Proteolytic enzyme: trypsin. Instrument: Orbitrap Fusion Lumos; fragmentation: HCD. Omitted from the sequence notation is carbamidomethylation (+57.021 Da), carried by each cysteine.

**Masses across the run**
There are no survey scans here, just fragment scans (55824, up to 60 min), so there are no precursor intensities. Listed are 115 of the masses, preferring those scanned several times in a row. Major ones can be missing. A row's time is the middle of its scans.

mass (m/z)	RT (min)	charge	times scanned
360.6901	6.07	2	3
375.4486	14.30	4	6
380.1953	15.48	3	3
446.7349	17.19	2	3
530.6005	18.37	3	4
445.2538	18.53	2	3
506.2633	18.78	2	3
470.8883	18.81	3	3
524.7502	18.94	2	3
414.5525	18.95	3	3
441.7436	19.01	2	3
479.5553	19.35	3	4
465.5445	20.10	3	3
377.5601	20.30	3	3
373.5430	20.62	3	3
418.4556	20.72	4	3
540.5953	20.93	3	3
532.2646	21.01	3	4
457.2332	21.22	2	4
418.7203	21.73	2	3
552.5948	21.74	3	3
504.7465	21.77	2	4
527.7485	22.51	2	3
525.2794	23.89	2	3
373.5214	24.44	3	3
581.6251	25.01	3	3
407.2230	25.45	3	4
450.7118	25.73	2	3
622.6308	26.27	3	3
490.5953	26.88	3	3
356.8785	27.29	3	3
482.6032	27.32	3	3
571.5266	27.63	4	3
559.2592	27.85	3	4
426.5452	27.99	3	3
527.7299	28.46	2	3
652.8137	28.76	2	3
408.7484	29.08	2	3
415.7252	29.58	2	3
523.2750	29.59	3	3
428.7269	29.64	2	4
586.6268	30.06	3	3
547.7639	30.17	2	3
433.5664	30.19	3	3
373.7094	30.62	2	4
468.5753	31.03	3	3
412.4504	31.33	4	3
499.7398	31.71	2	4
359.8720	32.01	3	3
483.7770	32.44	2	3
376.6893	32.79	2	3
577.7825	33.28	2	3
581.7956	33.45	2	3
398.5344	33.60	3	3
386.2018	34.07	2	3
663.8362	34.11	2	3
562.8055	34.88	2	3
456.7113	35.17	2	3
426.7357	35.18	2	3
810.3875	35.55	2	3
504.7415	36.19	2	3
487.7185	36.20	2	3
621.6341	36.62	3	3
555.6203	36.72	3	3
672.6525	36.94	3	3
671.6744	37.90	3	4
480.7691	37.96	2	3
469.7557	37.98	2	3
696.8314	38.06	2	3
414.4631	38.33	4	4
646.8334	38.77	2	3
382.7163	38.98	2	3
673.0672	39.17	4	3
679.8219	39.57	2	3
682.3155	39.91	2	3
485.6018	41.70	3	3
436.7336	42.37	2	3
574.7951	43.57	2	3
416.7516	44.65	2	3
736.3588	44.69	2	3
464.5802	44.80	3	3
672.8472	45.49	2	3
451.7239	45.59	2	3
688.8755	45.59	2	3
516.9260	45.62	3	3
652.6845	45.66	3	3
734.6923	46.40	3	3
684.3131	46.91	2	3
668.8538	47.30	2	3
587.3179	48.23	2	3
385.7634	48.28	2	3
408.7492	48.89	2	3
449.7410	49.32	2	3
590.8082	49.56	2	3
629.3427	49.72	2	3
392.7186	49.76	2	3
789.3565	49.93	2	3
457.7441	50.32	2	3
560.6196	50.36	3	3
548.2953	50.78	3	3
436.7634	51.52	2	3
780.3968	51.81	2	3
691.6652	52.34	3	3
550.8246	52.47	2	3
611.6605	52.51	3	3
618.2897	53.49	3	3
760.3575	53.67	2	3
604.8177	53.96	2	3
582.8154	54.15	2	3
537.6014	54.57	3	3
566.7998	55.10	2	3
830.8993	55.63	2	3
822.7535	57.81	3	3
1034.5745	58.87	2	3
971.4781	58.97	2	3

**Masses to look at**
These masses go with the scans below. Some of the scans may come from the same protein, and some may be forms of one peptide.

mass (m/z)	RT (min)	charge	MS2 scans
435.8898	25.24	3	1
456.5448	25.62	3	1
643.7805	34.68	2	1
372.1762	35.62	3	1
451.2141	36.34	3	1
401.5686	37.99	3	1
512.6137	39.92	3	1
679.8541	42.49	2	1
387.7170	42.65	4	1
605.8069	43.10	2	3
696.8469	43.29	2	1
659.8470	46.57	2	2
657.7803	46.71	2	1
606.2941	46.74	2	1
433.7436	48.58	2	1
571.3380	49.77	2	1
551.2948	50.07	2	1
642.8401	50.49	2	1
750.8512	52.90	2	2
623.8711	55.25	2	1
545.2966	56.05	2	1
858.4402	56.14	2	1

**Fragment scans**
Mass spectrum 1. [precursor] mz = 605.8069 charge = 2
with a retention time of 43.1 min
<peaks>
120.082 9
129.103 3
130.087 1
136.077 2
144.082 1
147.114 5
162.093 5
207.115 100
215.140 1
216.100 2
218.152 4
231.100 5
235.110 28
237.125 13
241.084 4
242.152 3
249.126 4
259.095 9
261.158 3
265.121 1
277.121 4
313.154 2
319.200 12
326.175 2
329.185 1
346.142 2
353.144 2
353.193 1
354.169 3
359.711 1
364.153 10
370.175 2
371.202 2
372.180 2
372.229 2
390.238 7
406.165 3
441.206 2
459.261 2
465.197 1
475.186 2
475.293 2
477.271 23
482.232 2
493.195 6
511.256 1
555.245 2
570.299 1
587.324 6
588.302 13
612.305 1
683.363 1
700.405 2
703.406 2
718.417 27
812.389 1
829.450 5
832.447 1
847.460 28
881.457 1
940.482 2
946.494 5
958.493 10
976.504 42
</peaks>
ID: SFEEIQSATAK (high, 99%)
Matched peaks: 120.082 is imm F; 129.103 is y1-H2O; 130.087 is y1-NH3; 147.114 is y1; 207.115 is a2; 216.100 is QS internal; 218.152 is y2; 231.100 is EE-CO internal; 235.110 is b2; 241.084 is EE-H2O internal; 242.152 is IQ internal; 249.126 is FE-CO internal; 259.095 is EE internal; 277.121 is FE internal; 319.200 is y3; 329.185 is IQS internal; 346.142 is b3-H2O; 354.169 is EEI-H2O internal; 359.711 is y7++; 364.153 is b3; 372.180 is EEI internal; 372.229 is y4-H2O; 390.238 is y4; 406.165 is FEE internal; 459.261 is y5-H2O; 475.186 is b4-H2O; 477.271 is y5; 493.195 is b4; 587.324 is y6-H2O; 588.302 is y6-NH3; 700.405 is y7-H2O; 718.417 is y7; 829.450 is y8-H2O; 847.460 is y8; 958.493 is y9-H2O; 976.504 is y9

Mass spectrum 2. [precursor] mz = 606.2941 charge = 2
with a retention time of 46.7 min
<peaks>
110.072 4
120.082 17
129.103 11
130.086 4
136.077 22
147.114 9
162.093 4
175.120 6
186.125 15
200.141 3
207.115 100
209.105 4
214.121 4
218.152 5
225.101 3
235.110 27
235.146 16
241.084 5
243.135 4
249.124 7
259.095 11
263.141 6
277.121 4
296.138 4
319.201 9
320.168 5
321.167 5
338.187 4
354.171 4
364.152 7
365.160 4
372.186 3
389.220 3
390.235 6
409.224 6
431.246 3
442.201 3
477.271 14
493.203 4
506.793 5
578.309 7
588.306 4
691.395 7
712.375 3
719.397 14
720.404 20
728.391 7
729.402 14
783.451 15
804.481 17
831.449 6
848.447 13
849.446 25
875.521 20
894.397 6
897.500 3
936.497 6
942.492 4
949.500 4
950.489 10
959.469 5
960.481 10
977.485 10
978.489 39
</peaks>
Compared with scan 1, this peptide measures about 0.97 Da heavier. Recurring here: that scan's b2, b3, b4, y1, y2, y3, y4 and y5. Moved by the same mass: that scan's y7 to 719.397, y8 to 848.447, y9 to 977.485.
ID: SFEEIQ[Deamidated]SATAK (fairly high, 85%)
Matched peaks: 120.082 is imm F; 129.103 is y1-H2O; 130.086 is y1-NH3; 147.114 is y1; 200.141 is y2-H2O; 207.115 is a2; 218.152 is y2; 235.110 is b2; 319.201 is y3; 364.152 is b3; 390.235 is y4; 477.271 is y5; 493.203 is b4; 588.306 is y6-H2O; 719.397 is y7; 848.447 is y8; 959.469 is y9-H2O; 977.485 is y9

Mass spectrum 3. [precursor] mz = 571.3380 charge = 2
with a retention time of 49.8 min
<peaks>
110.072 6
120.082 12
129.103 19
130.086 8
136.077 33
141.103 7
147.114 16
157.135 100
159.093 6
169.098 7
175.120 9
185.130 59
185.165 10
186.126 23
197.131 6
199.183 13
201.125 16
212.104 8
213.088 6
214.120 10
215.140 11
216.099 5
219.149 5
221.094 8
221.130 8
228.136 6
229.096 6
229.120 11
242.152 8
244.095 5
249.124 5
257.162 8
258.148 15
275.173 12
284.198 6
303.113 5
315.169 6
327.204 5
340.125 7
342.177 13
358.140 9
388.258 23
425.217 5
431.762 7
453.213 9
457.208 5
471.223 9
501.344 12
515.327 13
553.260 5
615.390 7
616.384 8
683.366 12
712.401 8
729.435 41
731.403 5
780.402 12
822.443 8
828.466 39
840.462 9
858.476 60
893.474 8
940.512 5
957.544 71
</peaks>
ID: AIVENNLLQK (high, 99%)
Matched peaks: 129.103 is y1-H2O; 130.086 is y1-NH3; 147.114 is y1; 157.135 is a2; 185.130 is b2; 201.125 is VE-CO internal; 216.099 is EN-CO internal; 228.136 is NL internal; 229.096 is NN internal; 229.120 is VE internal; 242.152 is LQ internal; 244.095 is EN internal; 257.162 is y2-H2O; 258.148 is y2-NH3; 275.173 is y2; 284.198 is b3; 340.125 is ENN-H2O internal; 358.140 is ENN internal; 388.258 is y3; 457.208 is VENN internal; 471.223 is ENNL internal; 501.344 is y4; 615.390 is y5; 712.401 is y6-NH3; 729.435 is y6; 840.462 is y7-H2O; 858.476 is y7; 940.512 is y8-NH3; 957.544 is y8

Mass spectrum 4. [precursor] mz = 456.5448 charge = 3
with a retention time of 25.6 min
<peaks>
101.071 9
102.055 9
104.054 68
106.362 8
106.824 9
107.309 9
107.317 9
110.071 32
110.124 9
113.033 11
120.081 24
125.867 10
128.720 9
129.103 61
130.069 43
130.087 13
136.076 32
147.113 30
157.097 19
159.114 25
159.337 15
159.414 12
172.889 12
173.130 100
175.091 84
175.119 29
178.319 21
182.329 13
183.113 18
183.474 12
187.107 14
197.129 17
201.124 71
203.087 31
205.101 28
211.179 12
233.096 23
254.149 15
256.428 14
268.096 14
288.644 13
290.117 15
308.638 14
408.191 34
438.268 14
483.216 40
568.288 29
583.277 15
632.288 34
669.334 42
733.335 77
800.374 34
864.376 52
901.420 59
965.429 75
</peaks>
ID: MASITMTSHNM[Oxidation]K (high, 99%)
Matched peaks: 104.054 is imm M; 110.071 is imm H; 129.103 is y1-H2O; 130.087 is y1-NH3; 147.113 is y1; 175.091 is a2; 203.087 is b2; 290.117 is b3; 408.191 is y3; 483.216 is y8++; 568.288 is y5-CH4SO; 583.277 is y10++; 632.288 is y5; 669.334 is y6-CH4SO; 733.335 is y6; 800.374 is y7-CH4SO; 864.376 is y7; 901.420 is y8-CH4SO; 965.429 is y8

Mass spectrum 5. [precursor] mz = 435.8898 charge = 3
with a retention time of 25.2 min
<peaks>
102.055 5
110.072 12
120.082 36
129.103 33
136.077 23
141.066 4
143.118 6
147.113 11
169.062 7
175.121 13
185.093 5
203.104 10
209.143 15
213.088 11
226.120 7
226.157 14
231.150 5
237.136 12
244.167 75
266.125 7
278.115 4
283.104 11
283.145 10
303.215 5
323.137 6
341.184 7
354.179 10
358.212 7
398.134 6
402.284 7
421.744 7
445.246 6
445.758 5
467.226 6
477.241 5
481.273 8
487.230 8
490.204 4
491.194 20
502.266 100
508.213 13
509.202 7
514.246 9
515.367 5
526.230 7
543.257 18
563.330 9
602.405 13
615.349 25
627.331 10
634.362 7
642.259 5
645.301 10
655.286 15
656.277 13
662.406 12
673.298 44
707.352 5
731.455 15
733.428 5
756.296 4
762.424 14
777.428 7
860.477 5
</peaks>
ID: EGNDKFLGSNPK (high, 99%)
Matched peaks: 102.055 is a1; 120.082 is imm F; 129.103 is y1-H2O; 147.113 is y1; 169.062 is b2-H2O; 226.157 is y2-H2O; 244.167 is y2; 283.104 is b3-H2O; 341.184 is y3-NH3; 358.212 is y3; 398.134 is b4-H2O; 445.246 is y4; 445.758 is y8++; 502.266 is y5; 526.230 is b5-H2O; 615.349 is y6; 673.298 is b6-H2O; 762.424 is y7

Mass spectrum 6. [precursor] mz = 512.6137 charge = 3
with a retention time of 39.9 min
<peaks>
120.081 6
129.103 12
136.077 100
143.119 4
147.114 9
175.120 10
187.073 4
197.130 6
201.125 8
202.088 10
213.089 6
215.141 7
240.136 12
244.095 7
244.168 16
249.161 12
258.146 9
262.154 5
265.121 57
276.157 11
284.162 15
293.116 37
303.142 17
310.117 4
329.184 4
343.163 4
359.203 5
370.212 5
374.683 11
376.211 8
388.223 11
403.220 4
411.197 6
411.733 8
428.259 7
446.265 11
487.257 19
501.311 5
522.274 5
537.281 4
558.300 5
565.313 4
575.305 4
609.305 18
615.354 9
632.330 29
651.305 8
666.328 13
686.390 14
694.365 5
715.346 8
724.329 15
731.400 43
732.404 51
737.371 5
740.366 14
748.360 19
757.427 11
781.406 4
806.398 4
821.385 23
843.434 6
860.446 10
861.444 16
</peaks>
ID: DGHKVEIAANIGSPK (fairly high, 90%)
Matched peaks: 129.103 is y1-H2O; 147.114 is y1; 244.168 is y2; 310.117 is b3; 370.212 is y4-H2O; 388.223 is y4; 501.311 is y5; 537.281 is b5; 615.354 is y6; 666.328 is b6; 686.390 is y7; 757.427 is y8
Likely interfering peptide: YEVGEGIEK [z=2] - 276.157 is y2; 293.116 is b2; 446.265 is y4; 575.305 is y5; 632.330 is y6; 731.400 is y7; 748.360 is b7; 860.446 is y8

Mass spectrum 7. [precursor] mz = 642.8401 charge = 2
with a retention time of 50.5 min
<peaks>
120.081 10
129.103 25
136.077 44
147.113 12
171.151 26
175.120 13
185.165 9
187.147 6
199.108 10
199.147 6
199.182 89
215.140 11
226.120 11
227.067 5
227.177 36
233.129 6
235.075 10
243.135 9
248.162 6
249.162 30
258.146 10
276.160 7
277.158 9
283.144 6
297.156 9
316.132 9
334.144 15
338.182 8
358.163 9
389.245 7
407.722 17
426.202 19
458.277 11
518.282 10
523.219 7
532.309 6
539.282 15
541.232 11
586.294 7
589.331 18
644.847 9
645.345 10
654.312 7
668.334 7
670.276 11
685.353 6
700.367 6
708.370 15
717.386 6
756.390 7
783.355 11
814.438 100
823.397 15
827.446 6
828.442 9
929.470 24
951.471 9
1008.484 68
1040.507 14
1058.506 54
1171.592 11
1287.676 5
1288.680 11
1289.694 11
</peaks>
ID: LLEDPQAEIEK (high, 99%)
Matched peaks: 129.103 is y1-H2O; 147.113 is y1; 199.182 is a2; 215.140 is LE-CO internal; 226.120 is PQ internal; 227.177 is b2; 243.135 is LE internal; 258.146 is y2-H2O; 276.160 is y2; 297.156 is PQA internal; 358.163 is LED internal; 389.245 is y3; 407.722 is y7++; 426.202 is PQAE internal; 518.282 is y4; 539.282 is PQAEI internal; 586.294 is y10++; 589.331 is y5; 668.334 is PQAEIE internal; 700.367 is y6-NH3; 717.386 is y6; 814.438 is y7; 929.470 is y8; 1040.507 is y9-H2O; 1058.506 is y9; 1171.592 is y10

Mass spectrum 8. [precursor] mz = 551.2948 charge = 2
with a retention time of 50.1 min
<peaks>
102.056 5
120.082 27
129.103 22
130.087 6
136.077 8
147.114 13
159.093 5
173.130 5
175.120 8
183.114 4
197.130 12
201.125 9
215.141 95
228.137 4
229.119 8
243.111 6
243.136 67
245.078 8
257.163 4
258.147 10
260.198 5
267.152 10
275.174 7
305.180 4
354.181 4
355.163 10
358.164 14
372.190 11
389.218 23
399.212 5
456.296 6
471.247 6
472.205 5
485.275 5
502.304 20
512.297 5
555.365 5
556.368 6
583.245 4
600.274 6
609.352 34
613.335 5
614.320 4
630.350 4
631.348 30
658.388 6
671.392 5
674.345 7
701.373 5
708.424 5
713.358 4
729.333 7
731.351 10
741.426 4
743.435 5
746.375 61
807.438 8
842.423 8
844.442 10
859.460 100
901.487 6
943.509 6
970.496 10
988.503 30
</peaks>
ID: LEIDELNQK (high, 99%)
Matched peaks: 102.056 is imm E; 129.103 is y1-H2O; 130.087 is y1-NH3; 147.114 is y1; 201.125 is ID-CO internal; 215.141 is a2; 228.137 is LN internal; 229.119 is ID internal; 243.111 is NQ internal; 243.136 is b2; 245.078 is DE internal; 257.163 is y2-H2O; 258.147 is y2-NH3; 275.174 is y2; 358.164 is EID internal; 372.190 is y3-NH3; 389.218 is y3; 471.247 is b4; 472.205 is DELN internal; 485.275 is y4-NH3; 502.304 is y4; 613.335 is y5-H2O; 614.320 is y5-NH3; 631.348 is y5; 746.375 is y6; 859.460 is y7; 970.496 is y8-H2O; 988.503 is y8

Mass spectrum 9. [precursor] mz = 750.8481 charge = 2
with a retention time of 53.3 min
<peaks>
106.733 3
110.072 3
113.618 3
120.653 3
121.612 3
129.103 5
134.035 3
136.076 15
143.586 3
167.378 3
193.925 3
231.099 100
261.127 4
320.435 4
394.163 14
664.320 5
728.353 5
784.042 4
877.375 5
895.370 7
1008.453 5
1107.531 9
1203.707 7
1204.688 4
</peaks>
ID: YDEKTEELVYPD (medium, 80%)
Matched peaks: 136.076 is imm Y; 231.099 is y2; 261.127 is YP internal; 394.163 is y3; 877.375 is b7-H2O; 895.370 is b7; 1008.453 is b8; 1107.531 is b9

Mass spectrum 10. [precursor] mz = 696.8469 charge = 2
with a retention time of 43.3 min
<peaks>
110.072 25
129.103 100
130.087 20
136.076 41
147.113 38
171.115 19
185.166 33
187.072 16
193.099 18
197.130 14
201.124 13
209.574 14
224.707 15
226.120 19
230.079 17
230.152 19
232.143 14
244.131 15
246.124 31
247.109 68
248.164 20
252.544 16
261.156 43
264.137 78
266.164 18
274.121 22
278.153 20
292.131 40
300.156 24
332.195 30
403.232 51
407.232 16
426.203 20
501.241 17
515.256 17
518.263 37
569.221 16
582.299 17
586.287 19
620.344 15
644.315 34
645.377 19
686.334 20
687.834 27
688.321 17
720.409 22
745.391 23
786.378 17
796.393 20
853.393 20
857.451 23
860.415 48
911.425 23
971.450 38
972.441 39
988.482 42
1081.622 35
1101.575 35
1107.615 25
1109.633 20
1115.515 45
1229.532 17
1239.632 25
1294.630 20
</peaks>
ID: QYIQDNIDAANK (high, 99%)
Matched peaks: 129.103 is y1-H2O; 130.087 is y1-NH3; 136.076 is imm Y; 147.113 is y1; 187.072 is DA internal; 230.079 is DN internal; 244.131 is y2-NH3; 261.156 is y2; 264.137 is a2; 274.121 is b2-H2O; 292.131 is b2; 300.156 is IDA internal; 332.195 is y3; 403.232 is y4; 501.241 is y5-NH3; 515.256 is b4-H2O; 518.263 is y5; 687.834 is prec-H2O++; 688.321 is prec-NH3++; 745.391 is y7; 860.415 is y8; 971.450 is y9-NH3; 972.441 is b8-H2O; 988.482 is y9; 1101.575 is y10; 1115.515 is b10-NH3; 1229.532 is b11-NH3

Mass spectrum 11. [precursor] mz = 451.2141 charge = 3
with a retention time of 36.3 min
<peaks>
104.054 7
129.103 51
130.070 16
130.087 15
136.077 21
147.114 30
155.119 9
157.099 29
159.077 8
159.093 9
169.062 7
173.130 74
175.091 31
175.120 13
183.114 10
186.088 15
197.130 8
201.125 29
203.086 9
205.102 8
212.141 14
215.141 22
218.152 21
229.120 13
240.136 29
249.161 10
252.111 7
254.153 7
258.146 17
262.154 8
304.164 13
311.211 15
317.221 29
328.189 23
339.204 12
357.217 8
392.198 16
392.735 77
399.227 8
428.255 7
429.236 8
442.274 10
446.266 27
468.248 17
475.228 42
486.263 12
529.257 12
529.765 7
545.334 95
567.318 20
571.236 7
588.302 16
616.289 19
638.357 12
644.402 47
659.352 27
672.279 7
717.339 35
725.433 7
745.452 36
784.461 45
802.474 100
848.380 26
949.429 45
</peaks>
Against scan 4, the neutral mass is about 15.99 Da lighter. The peaks in common include scan 4's b2 and y1. Moved by the same mass: scan 4's y3 to 392.198, y5 to 616.289, y6 to 717.339, y7 to 848.380, y8 to 949.429.
ID: MASITMTSHNMK (high, 99%)
Matched peaks: 104.054 is imm M; 129.103 is y1-H2O; 130.087 is y1-NH3; 147.114 is y1; 175.091 is a2; 203.086 is b2; 392.198 is y3; 529.257 is y4; 616.289 is y5; 717.339 is y6; 848.380 is y7; 949.429 is y8

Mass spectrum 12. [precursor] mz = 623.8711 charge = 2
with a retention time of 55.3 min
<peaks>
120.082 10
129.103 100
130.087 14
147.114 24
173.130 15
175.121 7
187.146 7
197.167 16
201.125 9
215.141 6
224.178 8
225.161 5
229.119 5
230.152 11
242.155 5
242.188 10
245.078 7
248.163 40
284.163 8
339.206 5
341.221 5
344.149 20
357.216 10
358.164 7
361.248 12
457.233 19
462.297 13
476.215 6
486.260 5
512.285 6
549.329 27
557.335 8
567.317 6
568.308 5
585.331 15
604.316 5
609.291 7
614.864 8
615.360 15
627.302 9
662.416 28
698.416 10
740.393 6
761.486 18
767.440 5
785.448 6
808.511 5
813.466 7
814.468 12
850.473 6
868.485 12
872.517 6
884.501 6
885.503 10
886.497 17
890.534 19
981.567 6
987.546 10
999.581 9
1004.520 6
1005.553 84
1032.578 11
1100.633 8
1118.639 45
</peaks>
ID: KLDEVLSTLTK (high, 99%)
Matched peaks: 129.103 is y1-H2O; 130.087 is y1-NH3; 147.114 is y1; 173.130 is LS-CO internal; 187.146 is TL-CO internal; 201.125 is LS internal; 215.141 is TL internal; 224.178 is b2-H2O; 225.161 is b2-NH3; 229.119 is LD internal; 230.152 is y2-H2O; 242.188 is b2; 245.078 is DE internal; 248.163 is y2; 284.163 is b5-H2O++; 339.206 is b3-H2O; 344.149 is DEV internal; 357.216 is b3; 358.164 is LDE internal; 361.248 is y3; 457.233 is LDEV internal; 462.297 is y4; 486.260 is b4; 549.329 is y5; 557.335 is a5; 567.317 is b5-H2O; 568.308 is b5-NH3; 585.331 is b5; 614.864 is prec-H2O++; 615.360 is prec-NH3++; 662.416 is y6; 698.416 is b6; 761.486 is y7; 767.440 is b7-H2O; 785.448 is b7; 868.485 is b8-H2O; 872.517 is y8-H2O; 886.497 is b8; 890.534 is y8; 981.567 is b9-H2O; 987.546 is y9-H2O; 999.581 is b9; 1005.553 is y9; 1100.633 is b10; 1118.639 is y10

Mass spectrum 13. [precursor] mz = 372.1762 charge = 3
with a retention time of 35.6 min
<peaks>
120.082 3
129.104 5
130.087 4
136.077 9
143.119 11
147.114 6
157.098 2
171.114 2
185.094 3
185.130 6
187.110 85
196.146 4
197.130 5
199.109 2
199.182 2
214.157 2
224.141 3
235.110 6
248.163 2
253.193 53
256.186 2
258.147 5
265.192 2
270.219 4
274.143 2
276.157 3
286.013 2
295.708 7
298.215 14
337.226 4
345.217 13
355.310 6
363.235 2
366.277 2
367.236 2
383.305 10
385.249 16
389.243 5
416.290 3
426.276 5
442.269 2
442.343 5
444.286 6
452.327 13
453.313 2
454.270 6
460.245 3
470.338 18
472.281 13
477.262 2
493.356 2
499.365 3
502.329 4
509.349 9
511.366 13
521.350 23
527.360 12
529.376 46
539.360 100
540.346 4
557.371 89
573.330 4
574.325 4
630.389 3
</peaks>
ID: YDFDPSKDK (fairly high, 90%)
Matched peaks: 120.082 is imm F; 129.104 is y1-H2O; 130.087 is y1-NH3; 136.077 is imm Y; 147.114 is y1; 187.110 is y3-NH3++; 460.245 is y4-NH3; 477.262 is y4; 574.325 is y5

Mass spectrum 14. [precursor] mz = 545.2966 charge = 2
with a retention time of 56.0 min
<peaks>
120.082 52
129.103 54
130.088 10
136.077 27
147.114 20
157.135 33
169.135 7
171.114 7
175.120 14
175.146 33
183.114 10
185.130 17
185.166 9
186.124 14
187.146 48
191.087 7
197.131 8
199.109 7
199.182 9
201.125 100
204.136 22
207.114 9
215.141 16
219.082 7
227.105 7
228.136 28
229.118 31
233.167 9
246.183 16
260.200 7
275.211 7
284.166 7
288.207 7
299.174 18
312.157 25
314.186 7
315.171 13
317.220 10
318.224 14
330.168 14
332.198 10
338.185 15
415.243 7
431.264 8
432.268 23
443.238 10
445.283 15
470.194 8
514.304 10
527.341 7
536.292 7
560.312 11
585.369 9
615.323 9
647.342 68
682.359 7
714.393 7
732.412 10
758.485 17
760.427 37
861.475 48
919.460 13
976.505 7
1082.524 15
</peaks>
ID: DLTLSDLQGK (high, 99%)
Matched peaks: 129.103 is y1-H2O; 130.088 is y1-NH3; 147.114 is y1; 186.124 is y2-H2O; 201.125 is a2; 204.136 is y2; 229.118 is b2; 299.174 is LQG internal; 312.157 is b3-H2O; 314.186 is y3-H2O; 315.171 is y3-NH3; 330.168 is b3; 332.198 is y3; 445.283 is y4; 536.292 is prec-H2O++; 560.312 is y5; 647.342 is y6; 760.427 is y7; 861.475 is y8

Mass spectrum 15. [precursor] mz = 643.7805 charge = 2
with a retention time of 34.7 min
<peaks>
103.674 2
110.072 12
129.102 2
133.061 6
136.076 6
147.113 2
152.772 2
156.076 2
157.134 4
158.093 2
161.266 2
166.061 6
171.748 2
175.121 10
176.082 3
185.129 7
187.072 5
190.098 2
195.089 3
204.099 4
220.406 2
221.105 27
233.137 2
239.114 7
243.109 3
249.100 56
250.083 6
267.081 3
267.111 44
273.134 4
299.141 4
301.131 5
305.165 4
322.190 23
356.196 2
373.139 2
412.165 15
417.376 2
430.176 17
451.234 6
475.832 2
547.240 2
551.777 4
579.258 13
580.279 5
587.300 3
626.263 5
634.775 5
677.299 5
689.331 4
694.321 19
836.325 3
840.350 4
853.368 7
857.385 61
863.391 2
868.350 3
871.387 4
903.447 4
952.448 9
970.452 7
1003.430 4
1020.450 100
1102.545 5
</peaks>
ID: EHYYNEEFR (high, 99%)
Matched peaks: 110.072 is imm H; 136.076 is imm Y; 158.093 is y1-NH3; 175.121 is y1; 239.114 is a2; 249.100 is b2-H2O; 267.111 is b2; 273.134 is HY-CO internal; 301.131 is HY internal; 305.165 is y2-NH3; 322.190 is y2; 373.139 is NEE internal; 412.165 is b3-H2O; 430.176 is b3; 451.234 is y3; 579.258 is y8++; 580.279 is y4; 634.775 is prec-H2O++; 677.299 is y5-NH3; 694.321 is y5; 836.325 is b6; 857.385 is y6; 1003.430 is y7-NH3; 1020.450 is y7

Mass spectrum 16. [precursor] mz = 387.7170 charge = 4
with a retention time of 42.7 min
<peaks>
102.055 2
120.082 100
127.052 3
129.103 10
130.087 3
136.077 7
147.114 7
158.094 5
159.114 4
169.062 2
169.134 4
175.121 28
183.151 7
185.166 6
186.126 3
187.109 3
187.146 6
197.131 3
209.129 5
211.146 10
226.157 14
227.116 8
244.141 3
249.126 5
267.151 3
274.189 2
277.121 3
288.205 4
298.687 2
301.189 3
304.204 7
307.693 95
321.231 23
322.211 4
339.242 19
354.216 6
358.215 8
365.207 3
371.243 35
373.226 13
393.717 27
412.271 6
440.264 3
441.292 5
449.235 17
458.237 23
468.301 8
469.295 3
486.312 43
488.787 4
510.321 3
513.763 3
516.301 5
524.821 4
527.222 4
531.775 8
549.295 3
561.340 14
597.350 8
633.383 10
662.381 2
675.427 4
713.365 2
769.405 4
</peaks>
ID: KPIFFEGDSRPVR (high, 99%)
Matched peaks: 102.055 is imm E; 120.082 is imm F; 158.094 is y1-NH3; 169.134 is PV-CO internal; 175.121 is y1; 183.151 is PI-CO internal; 186.126 is y3++; 197.131 is PV internal; 209.129 is b2-NH3; 211.146 is PI internal; 226.157 is b2; 244.141 is SR internal; 249.126 is FE-CO internal; 274.189 is y2; 277.121 is FE internal; 298.687 is y5-H2O++; 307.693 is y5++; 321.231 is b3-H2O; 322.211 is b3-NH3; 339.242 is b3; 354.216 is y3-NH3; 358.215 is PIF internal; 365.207 is y6++; 371.243 is y3; 393.717 is y7++; 440.264 is SRPV internal; 449.235 is y8-H2O++; 458.237 is y8++; 468.301 is b4-H2O; 486.312 is b4; 510.321 is y4-NH3; 531.775 is y9++; 597.350 is y5-NH3; 633.383 is b5; 769.405 is y7-NH3

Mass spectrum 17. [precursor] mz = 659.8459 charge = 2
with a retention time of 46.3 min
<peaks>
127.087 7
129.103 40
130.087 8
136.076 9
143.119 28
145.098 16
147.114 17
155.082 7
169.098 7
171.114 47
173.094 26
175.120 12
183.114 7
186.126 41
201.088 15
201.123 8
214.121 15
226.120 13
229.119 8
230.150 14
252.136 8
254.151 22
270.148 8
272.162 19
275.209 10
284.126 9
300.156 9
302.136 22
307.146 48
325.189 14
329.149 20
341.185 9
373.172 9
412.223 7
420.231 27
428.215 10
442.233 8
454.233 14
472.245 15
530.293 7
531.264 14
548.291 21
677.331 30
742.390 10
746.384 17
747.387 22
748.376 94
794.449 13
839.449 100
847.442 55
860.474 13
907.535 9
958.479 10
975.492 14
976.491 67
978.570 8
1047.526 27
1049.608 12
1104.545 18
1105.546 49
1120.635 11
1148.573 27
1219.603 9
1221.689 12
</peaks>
ID: VATAEVAQ[Deamidated]QICK (high, 98%)
Matched peaks: 129.103 is y1-H2O; 130.087 is y1-NH3; 143.119 is a2; 145.098 is AT-CO internal; 147.114 is y1; 155.082 is AT-H2O internal; 171.114 is b2; 173.094 is AT internal; 201.088 is AE internal; 201.123 is EV-CO internal; 229.119 is EV internal; 254.151 is b3-H2O; 272.162 is b3; 284.126 is TAE-H2O internal; 300.156 is AEV internal; 302.136 is TAE internal; 307.146 is y2; 325.189 is b4-H2O; 329.149 is AQ[Deamidated]Q internal; 373.172 is ATAE internal; 420.231 is y3; 428.215 is VAQ[Deamidated]Q internal; 442.233 is AQ[Deamidated]QI internal; 454.233 is b5-H2O; 472.245 is b5; 531.264 is y4-NH3; 548.291 is y4; 677.331 is y5; 748.376 is y6; 847.442 is y7; 958.479 is y8-H2O; 976.491 is y8; 1047.526 is y9; 1148.573 is y10; 1219.603 is y11

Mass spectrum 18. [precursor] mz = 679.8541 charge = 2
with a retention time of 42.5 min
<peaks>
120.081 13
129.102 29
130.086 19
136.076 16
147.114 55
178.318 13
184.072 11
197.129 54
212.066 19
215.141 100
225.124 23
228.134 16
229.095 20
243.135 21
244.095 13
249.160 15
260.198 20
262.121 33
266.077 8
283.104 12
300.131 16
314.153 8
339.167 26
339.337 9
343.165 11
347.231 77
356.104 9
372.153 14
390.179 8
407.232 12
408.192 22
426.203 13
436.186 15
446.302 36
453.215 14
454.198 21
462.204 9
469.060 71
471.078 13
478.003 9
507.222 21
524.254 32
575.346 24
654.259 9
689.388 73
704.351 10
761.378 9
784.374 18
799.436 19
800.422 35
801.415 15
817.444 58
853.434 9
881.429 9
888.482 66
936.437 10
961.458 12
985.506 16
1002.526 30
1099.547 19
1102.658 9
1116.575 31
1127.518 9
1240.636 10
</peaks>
ID: ELNNAQNEVSLK (high, 99%)
Matched peaks: 129.102 is y1-H2O; 130.086 is y1-NH3; 147.114 is y1; 215.141 is a2; 225.124 is b2-H2O; 228.134 is LN internal; 229.095 is NN internal; 243.135 is b2; 244.095 is NE internal; 260.198 is y2; 300.131 is NNA internal; 339.167 is b3-H2O; 343.165 is NEV internal; 347.231 is y3; 372.153 is QNE internal; 446.302 is y4; 453.215 is b4-H2O; 454.198 is b4-NH3; 524.254 is b5-H2O; 575.346 is y5; 689.388 is y6; 784.374 is b7; 799.436 is y7-H2O; 800.422 is y7-NH3; 817.444 is y7; 888.482 is y8; 985.506 is y9-NH3; 1002.526 is y9; 1099.547 is y10-NH3; 1116.575 is y10

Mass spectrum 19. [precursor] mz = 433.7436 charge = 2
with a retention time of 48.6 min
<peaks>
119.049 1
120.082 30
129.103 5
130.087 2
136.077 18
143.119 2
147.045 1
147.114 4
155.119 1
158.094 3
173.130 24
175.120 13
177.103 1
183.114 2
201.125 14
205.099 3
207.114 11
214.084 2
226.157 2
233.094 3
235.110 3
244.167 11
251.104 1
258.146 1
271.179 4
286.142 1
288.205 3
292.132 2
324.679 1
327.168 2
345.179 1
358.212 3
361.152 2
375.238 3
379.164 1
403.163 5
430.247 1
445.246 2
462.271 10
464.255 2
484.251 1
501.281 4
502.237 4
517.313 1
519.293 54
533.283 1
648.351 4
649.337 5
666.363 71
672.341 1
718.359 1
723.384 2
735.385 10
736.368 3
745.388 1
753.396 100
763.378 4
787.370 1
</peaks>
ID: ISFGSSLR (high, 99%)
Matched peaks: 120.082 is imm F; 158.094 is y1-NH3; 173.130 is a2; 175.120 is y1; 177.103 is FG-CO internal; 183.114 is b2-H2O; 201.125 is b2; 205.099 is FG internal; 207.114 is SF-CO internal; 235.110 is SF internal; 271.179 is y2-NH3; 288.205 is y2; 292.132 is SFG internal; 324.679 is y6-H2O++; 345.179 is GSSL internal; 358.212 is y3-NH3; 375.238 is y3; 379.164 is SFGS internal; 445.246 is y4-NH3; 462.271 is y4; 501.281 is y5-H2O; 519.293 is y5; 648.351 is y6-H2O; 649.337 is y6-NH3; 666.363 is y6; 735.385 is y7-H2O; 736.368 is y7-NH3; 753.396 is y7

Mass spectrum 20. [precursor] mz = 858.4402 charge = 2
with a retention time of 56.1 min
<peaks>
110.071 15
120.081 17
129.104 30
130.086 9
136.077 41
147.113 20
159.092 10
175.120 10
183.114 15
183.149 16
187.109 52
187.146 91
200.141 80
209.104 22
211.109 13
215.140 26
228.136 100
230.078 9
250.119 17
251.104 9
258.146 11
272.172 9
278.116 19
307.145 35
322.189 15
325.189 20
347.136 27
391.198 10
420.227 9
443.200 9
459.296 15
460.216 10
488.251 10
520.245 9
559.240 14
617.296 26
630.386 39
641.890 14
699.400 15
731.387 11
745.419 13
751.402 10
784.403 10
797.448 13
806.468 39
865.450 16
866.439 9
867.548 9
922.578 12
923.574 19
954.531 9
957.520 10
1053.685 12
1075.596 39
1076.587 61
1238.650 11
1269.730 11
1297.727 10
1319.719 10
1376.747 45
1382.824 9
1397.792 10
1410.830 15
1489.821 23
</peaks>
ID: INYSYPINYELAQK (high, 99%)
Matched peaks: 129.104 is y1-H2O; 130.086 is y1-NH3; 136.077 is imm Y; 147.113 is y1; 200.141 is a2; 211.109 is b2-NH3; 228.136 is b2; 258.146 is y2-NH3; 325.189 is PIN internal; 391.198 is b3; 459.296 is y4; 460.216 is b4-H2O; 488.251 is YPIN internal; 520.245 is INYE internal; 617.296 is PINYE internal; 751.402 is y6; 865.450 is y7; 1075.596 is y9; 1238.650 is y10

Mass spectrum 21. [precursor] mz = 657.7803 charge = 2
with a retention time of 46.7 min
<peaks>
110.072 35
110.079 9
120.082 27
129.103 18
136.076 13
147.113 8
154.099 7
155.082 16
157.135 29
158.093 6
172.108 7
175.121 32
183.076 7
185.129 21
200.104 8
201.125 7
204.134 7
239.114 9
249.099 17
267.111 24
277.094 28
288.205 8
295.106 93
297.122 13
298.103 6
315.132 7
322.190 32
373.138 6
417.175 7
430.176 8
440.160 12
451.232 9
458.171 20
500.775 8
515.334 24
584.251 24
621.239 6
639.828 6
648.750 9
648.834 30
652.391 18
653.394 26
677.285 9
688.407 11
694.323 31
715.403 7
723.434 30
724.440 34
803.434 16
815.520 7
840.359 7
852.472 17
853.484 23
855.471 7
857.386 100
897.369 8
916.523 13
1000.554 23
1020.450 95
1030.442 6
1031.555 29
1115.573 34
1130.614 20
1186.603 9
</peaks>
Relative to scan 15, this peptide measures about 28.00 Da heavier. The peaks in common include scan 15's y1, y2, y3, y5, y6 and y7. Shifted by that mass: scan 15's b2 to 295.106, b3 to 458.171.
ID: [Formyl]-EHYYNEEFR (fairly high, 85%)
Matched peaks: 110.072 is imm H; 120.082 is imm F; 136.076 is imm Y; 158.093 is y1-NH3; 175.121 is y1; 267.111 is a2; 277.094 is b2-H2O; 295.106 is b2; 322.190 is y2; 373.138 is NEE internal; 430.176 is a3; 440.160 is b3-H2O; 451.232 is y3; 458.171 is b3; 621.239 is b4; 694.323 is y5; 840.359 is y6-NH3; 857.386 is y6; 1020.450 is y7

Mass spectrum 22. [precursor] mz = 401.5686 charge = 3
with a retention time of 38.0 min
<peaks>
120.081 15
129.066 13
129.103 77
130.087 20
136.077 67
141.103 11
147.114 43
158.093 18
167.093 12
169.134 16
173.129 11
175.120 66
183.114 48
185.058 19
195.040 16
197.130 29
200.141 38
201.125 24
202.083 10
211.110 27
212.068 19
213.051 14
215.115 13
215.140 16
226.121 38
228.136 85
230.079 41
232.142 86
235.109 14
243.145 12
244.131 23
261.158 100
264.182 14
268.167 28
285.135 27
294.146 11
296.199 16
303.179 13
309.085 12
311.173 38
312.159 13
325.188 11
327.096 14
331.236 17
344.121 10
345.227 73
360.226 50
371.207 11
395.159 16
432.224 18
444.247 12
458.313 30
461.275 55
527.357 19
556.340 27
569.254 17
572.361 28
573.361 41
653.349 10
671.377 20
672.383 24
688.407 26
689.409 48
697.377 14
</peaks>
ID: KMVESTPVAIK (fairly high, 90%)
Matched peaks: 129.103 is y1-H2O; 130.087 is y1-NH3; 147.114 is y1; 264.182 is y5++; 331.236 is y3; 527.357 is y5

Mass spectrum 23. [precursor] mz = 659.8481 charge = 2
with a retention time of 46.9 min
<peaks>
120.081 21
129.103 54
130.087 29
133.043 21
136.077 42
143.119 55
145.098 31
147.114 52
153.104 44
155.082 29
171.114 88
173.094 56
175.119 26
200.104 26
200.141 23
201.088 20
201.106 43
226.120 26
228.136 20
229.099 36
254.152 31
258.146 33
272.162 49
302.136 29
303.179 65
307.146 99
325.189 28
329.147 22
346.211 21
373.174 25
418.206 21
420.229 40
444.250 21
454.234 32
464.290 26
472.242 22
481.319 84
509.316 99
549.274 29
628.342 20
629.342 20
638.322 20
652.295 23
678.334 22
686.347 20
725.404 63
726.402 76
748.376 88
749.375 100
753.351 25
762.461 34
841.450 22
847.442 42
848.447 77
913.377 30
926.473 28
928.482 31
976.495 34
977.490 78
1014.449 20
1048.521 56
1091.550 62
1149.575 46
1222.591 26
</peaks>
The same precursor as scan 17. A modification may sit on another residue here, which would move the fragments between the two sites. Recurring here: scan 17's b3, b5, y1, y2, y3, y6, y7 and y8.
ID: VATAEVAQQ[Deamidated]ICK (fairly high, 85%)
Matched peaks: 129.103 is y1-H2O; 130.087 is y1-NH3; 133.043 is imm C(cam); 143.119 is a2; 147.114 is y1; 153.104 is b2-H2O; 171.114 is b2; 254.152 is b3-H2O; 272.162 is b3; 302.136 is TAE internal; 307.146 is y2; 325.189 is b4-H2O; 329.147 is AQQ[Deamidated] internal; 373.174 is ATAE internal; 420.229 is y3; 444.250 is a5; 454.234 is b5-H2O; 472.242 is b5; 549.274 is y4; 748.376 is y6; 847.442 is y7; 976.495 is y8

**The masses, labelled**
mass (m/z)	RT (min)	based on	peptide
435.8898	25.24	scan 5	EGNDKFLGSNPK
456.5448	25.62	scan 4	MASITMTSHNM[Oxidation]K
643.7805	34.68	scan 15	EHYYNEEFR
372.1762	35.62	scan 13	YDFDPSKDK
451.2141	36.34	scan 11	MASITMTSHNMK
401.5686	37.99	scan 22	KMVESTPVAIK
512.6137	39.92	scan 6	DGHKVEIAANIGSPK
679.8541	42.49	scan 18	ELNNAQNEVSLK
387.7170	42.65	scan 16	KPIFFEGDSRPVR
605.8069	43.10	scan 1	SFEEIQSATAK
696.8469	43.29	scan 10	QYIQDNIDAANK
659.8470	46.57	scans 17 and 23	VATAEVAQ[Deamidated]QICK
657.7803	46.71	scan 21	[Formyl]-EHYYNEEFR
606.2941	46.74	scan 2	SFEEIQ[Deamidated]SATAK
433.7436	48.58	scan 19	ISFGSSLR
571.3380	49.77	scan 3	AIVENNLLQK
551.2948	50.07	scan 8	LEIDELNQK
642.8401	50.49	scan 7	LLEDPQAEIEK
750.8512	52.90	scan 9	YDEKTEELVYPD (uncertain)
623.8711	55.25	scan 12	KLDEVLSTLTK
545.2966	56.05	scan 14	DLTLSDLQGK
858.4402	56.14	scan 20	INYSYPINYELAQK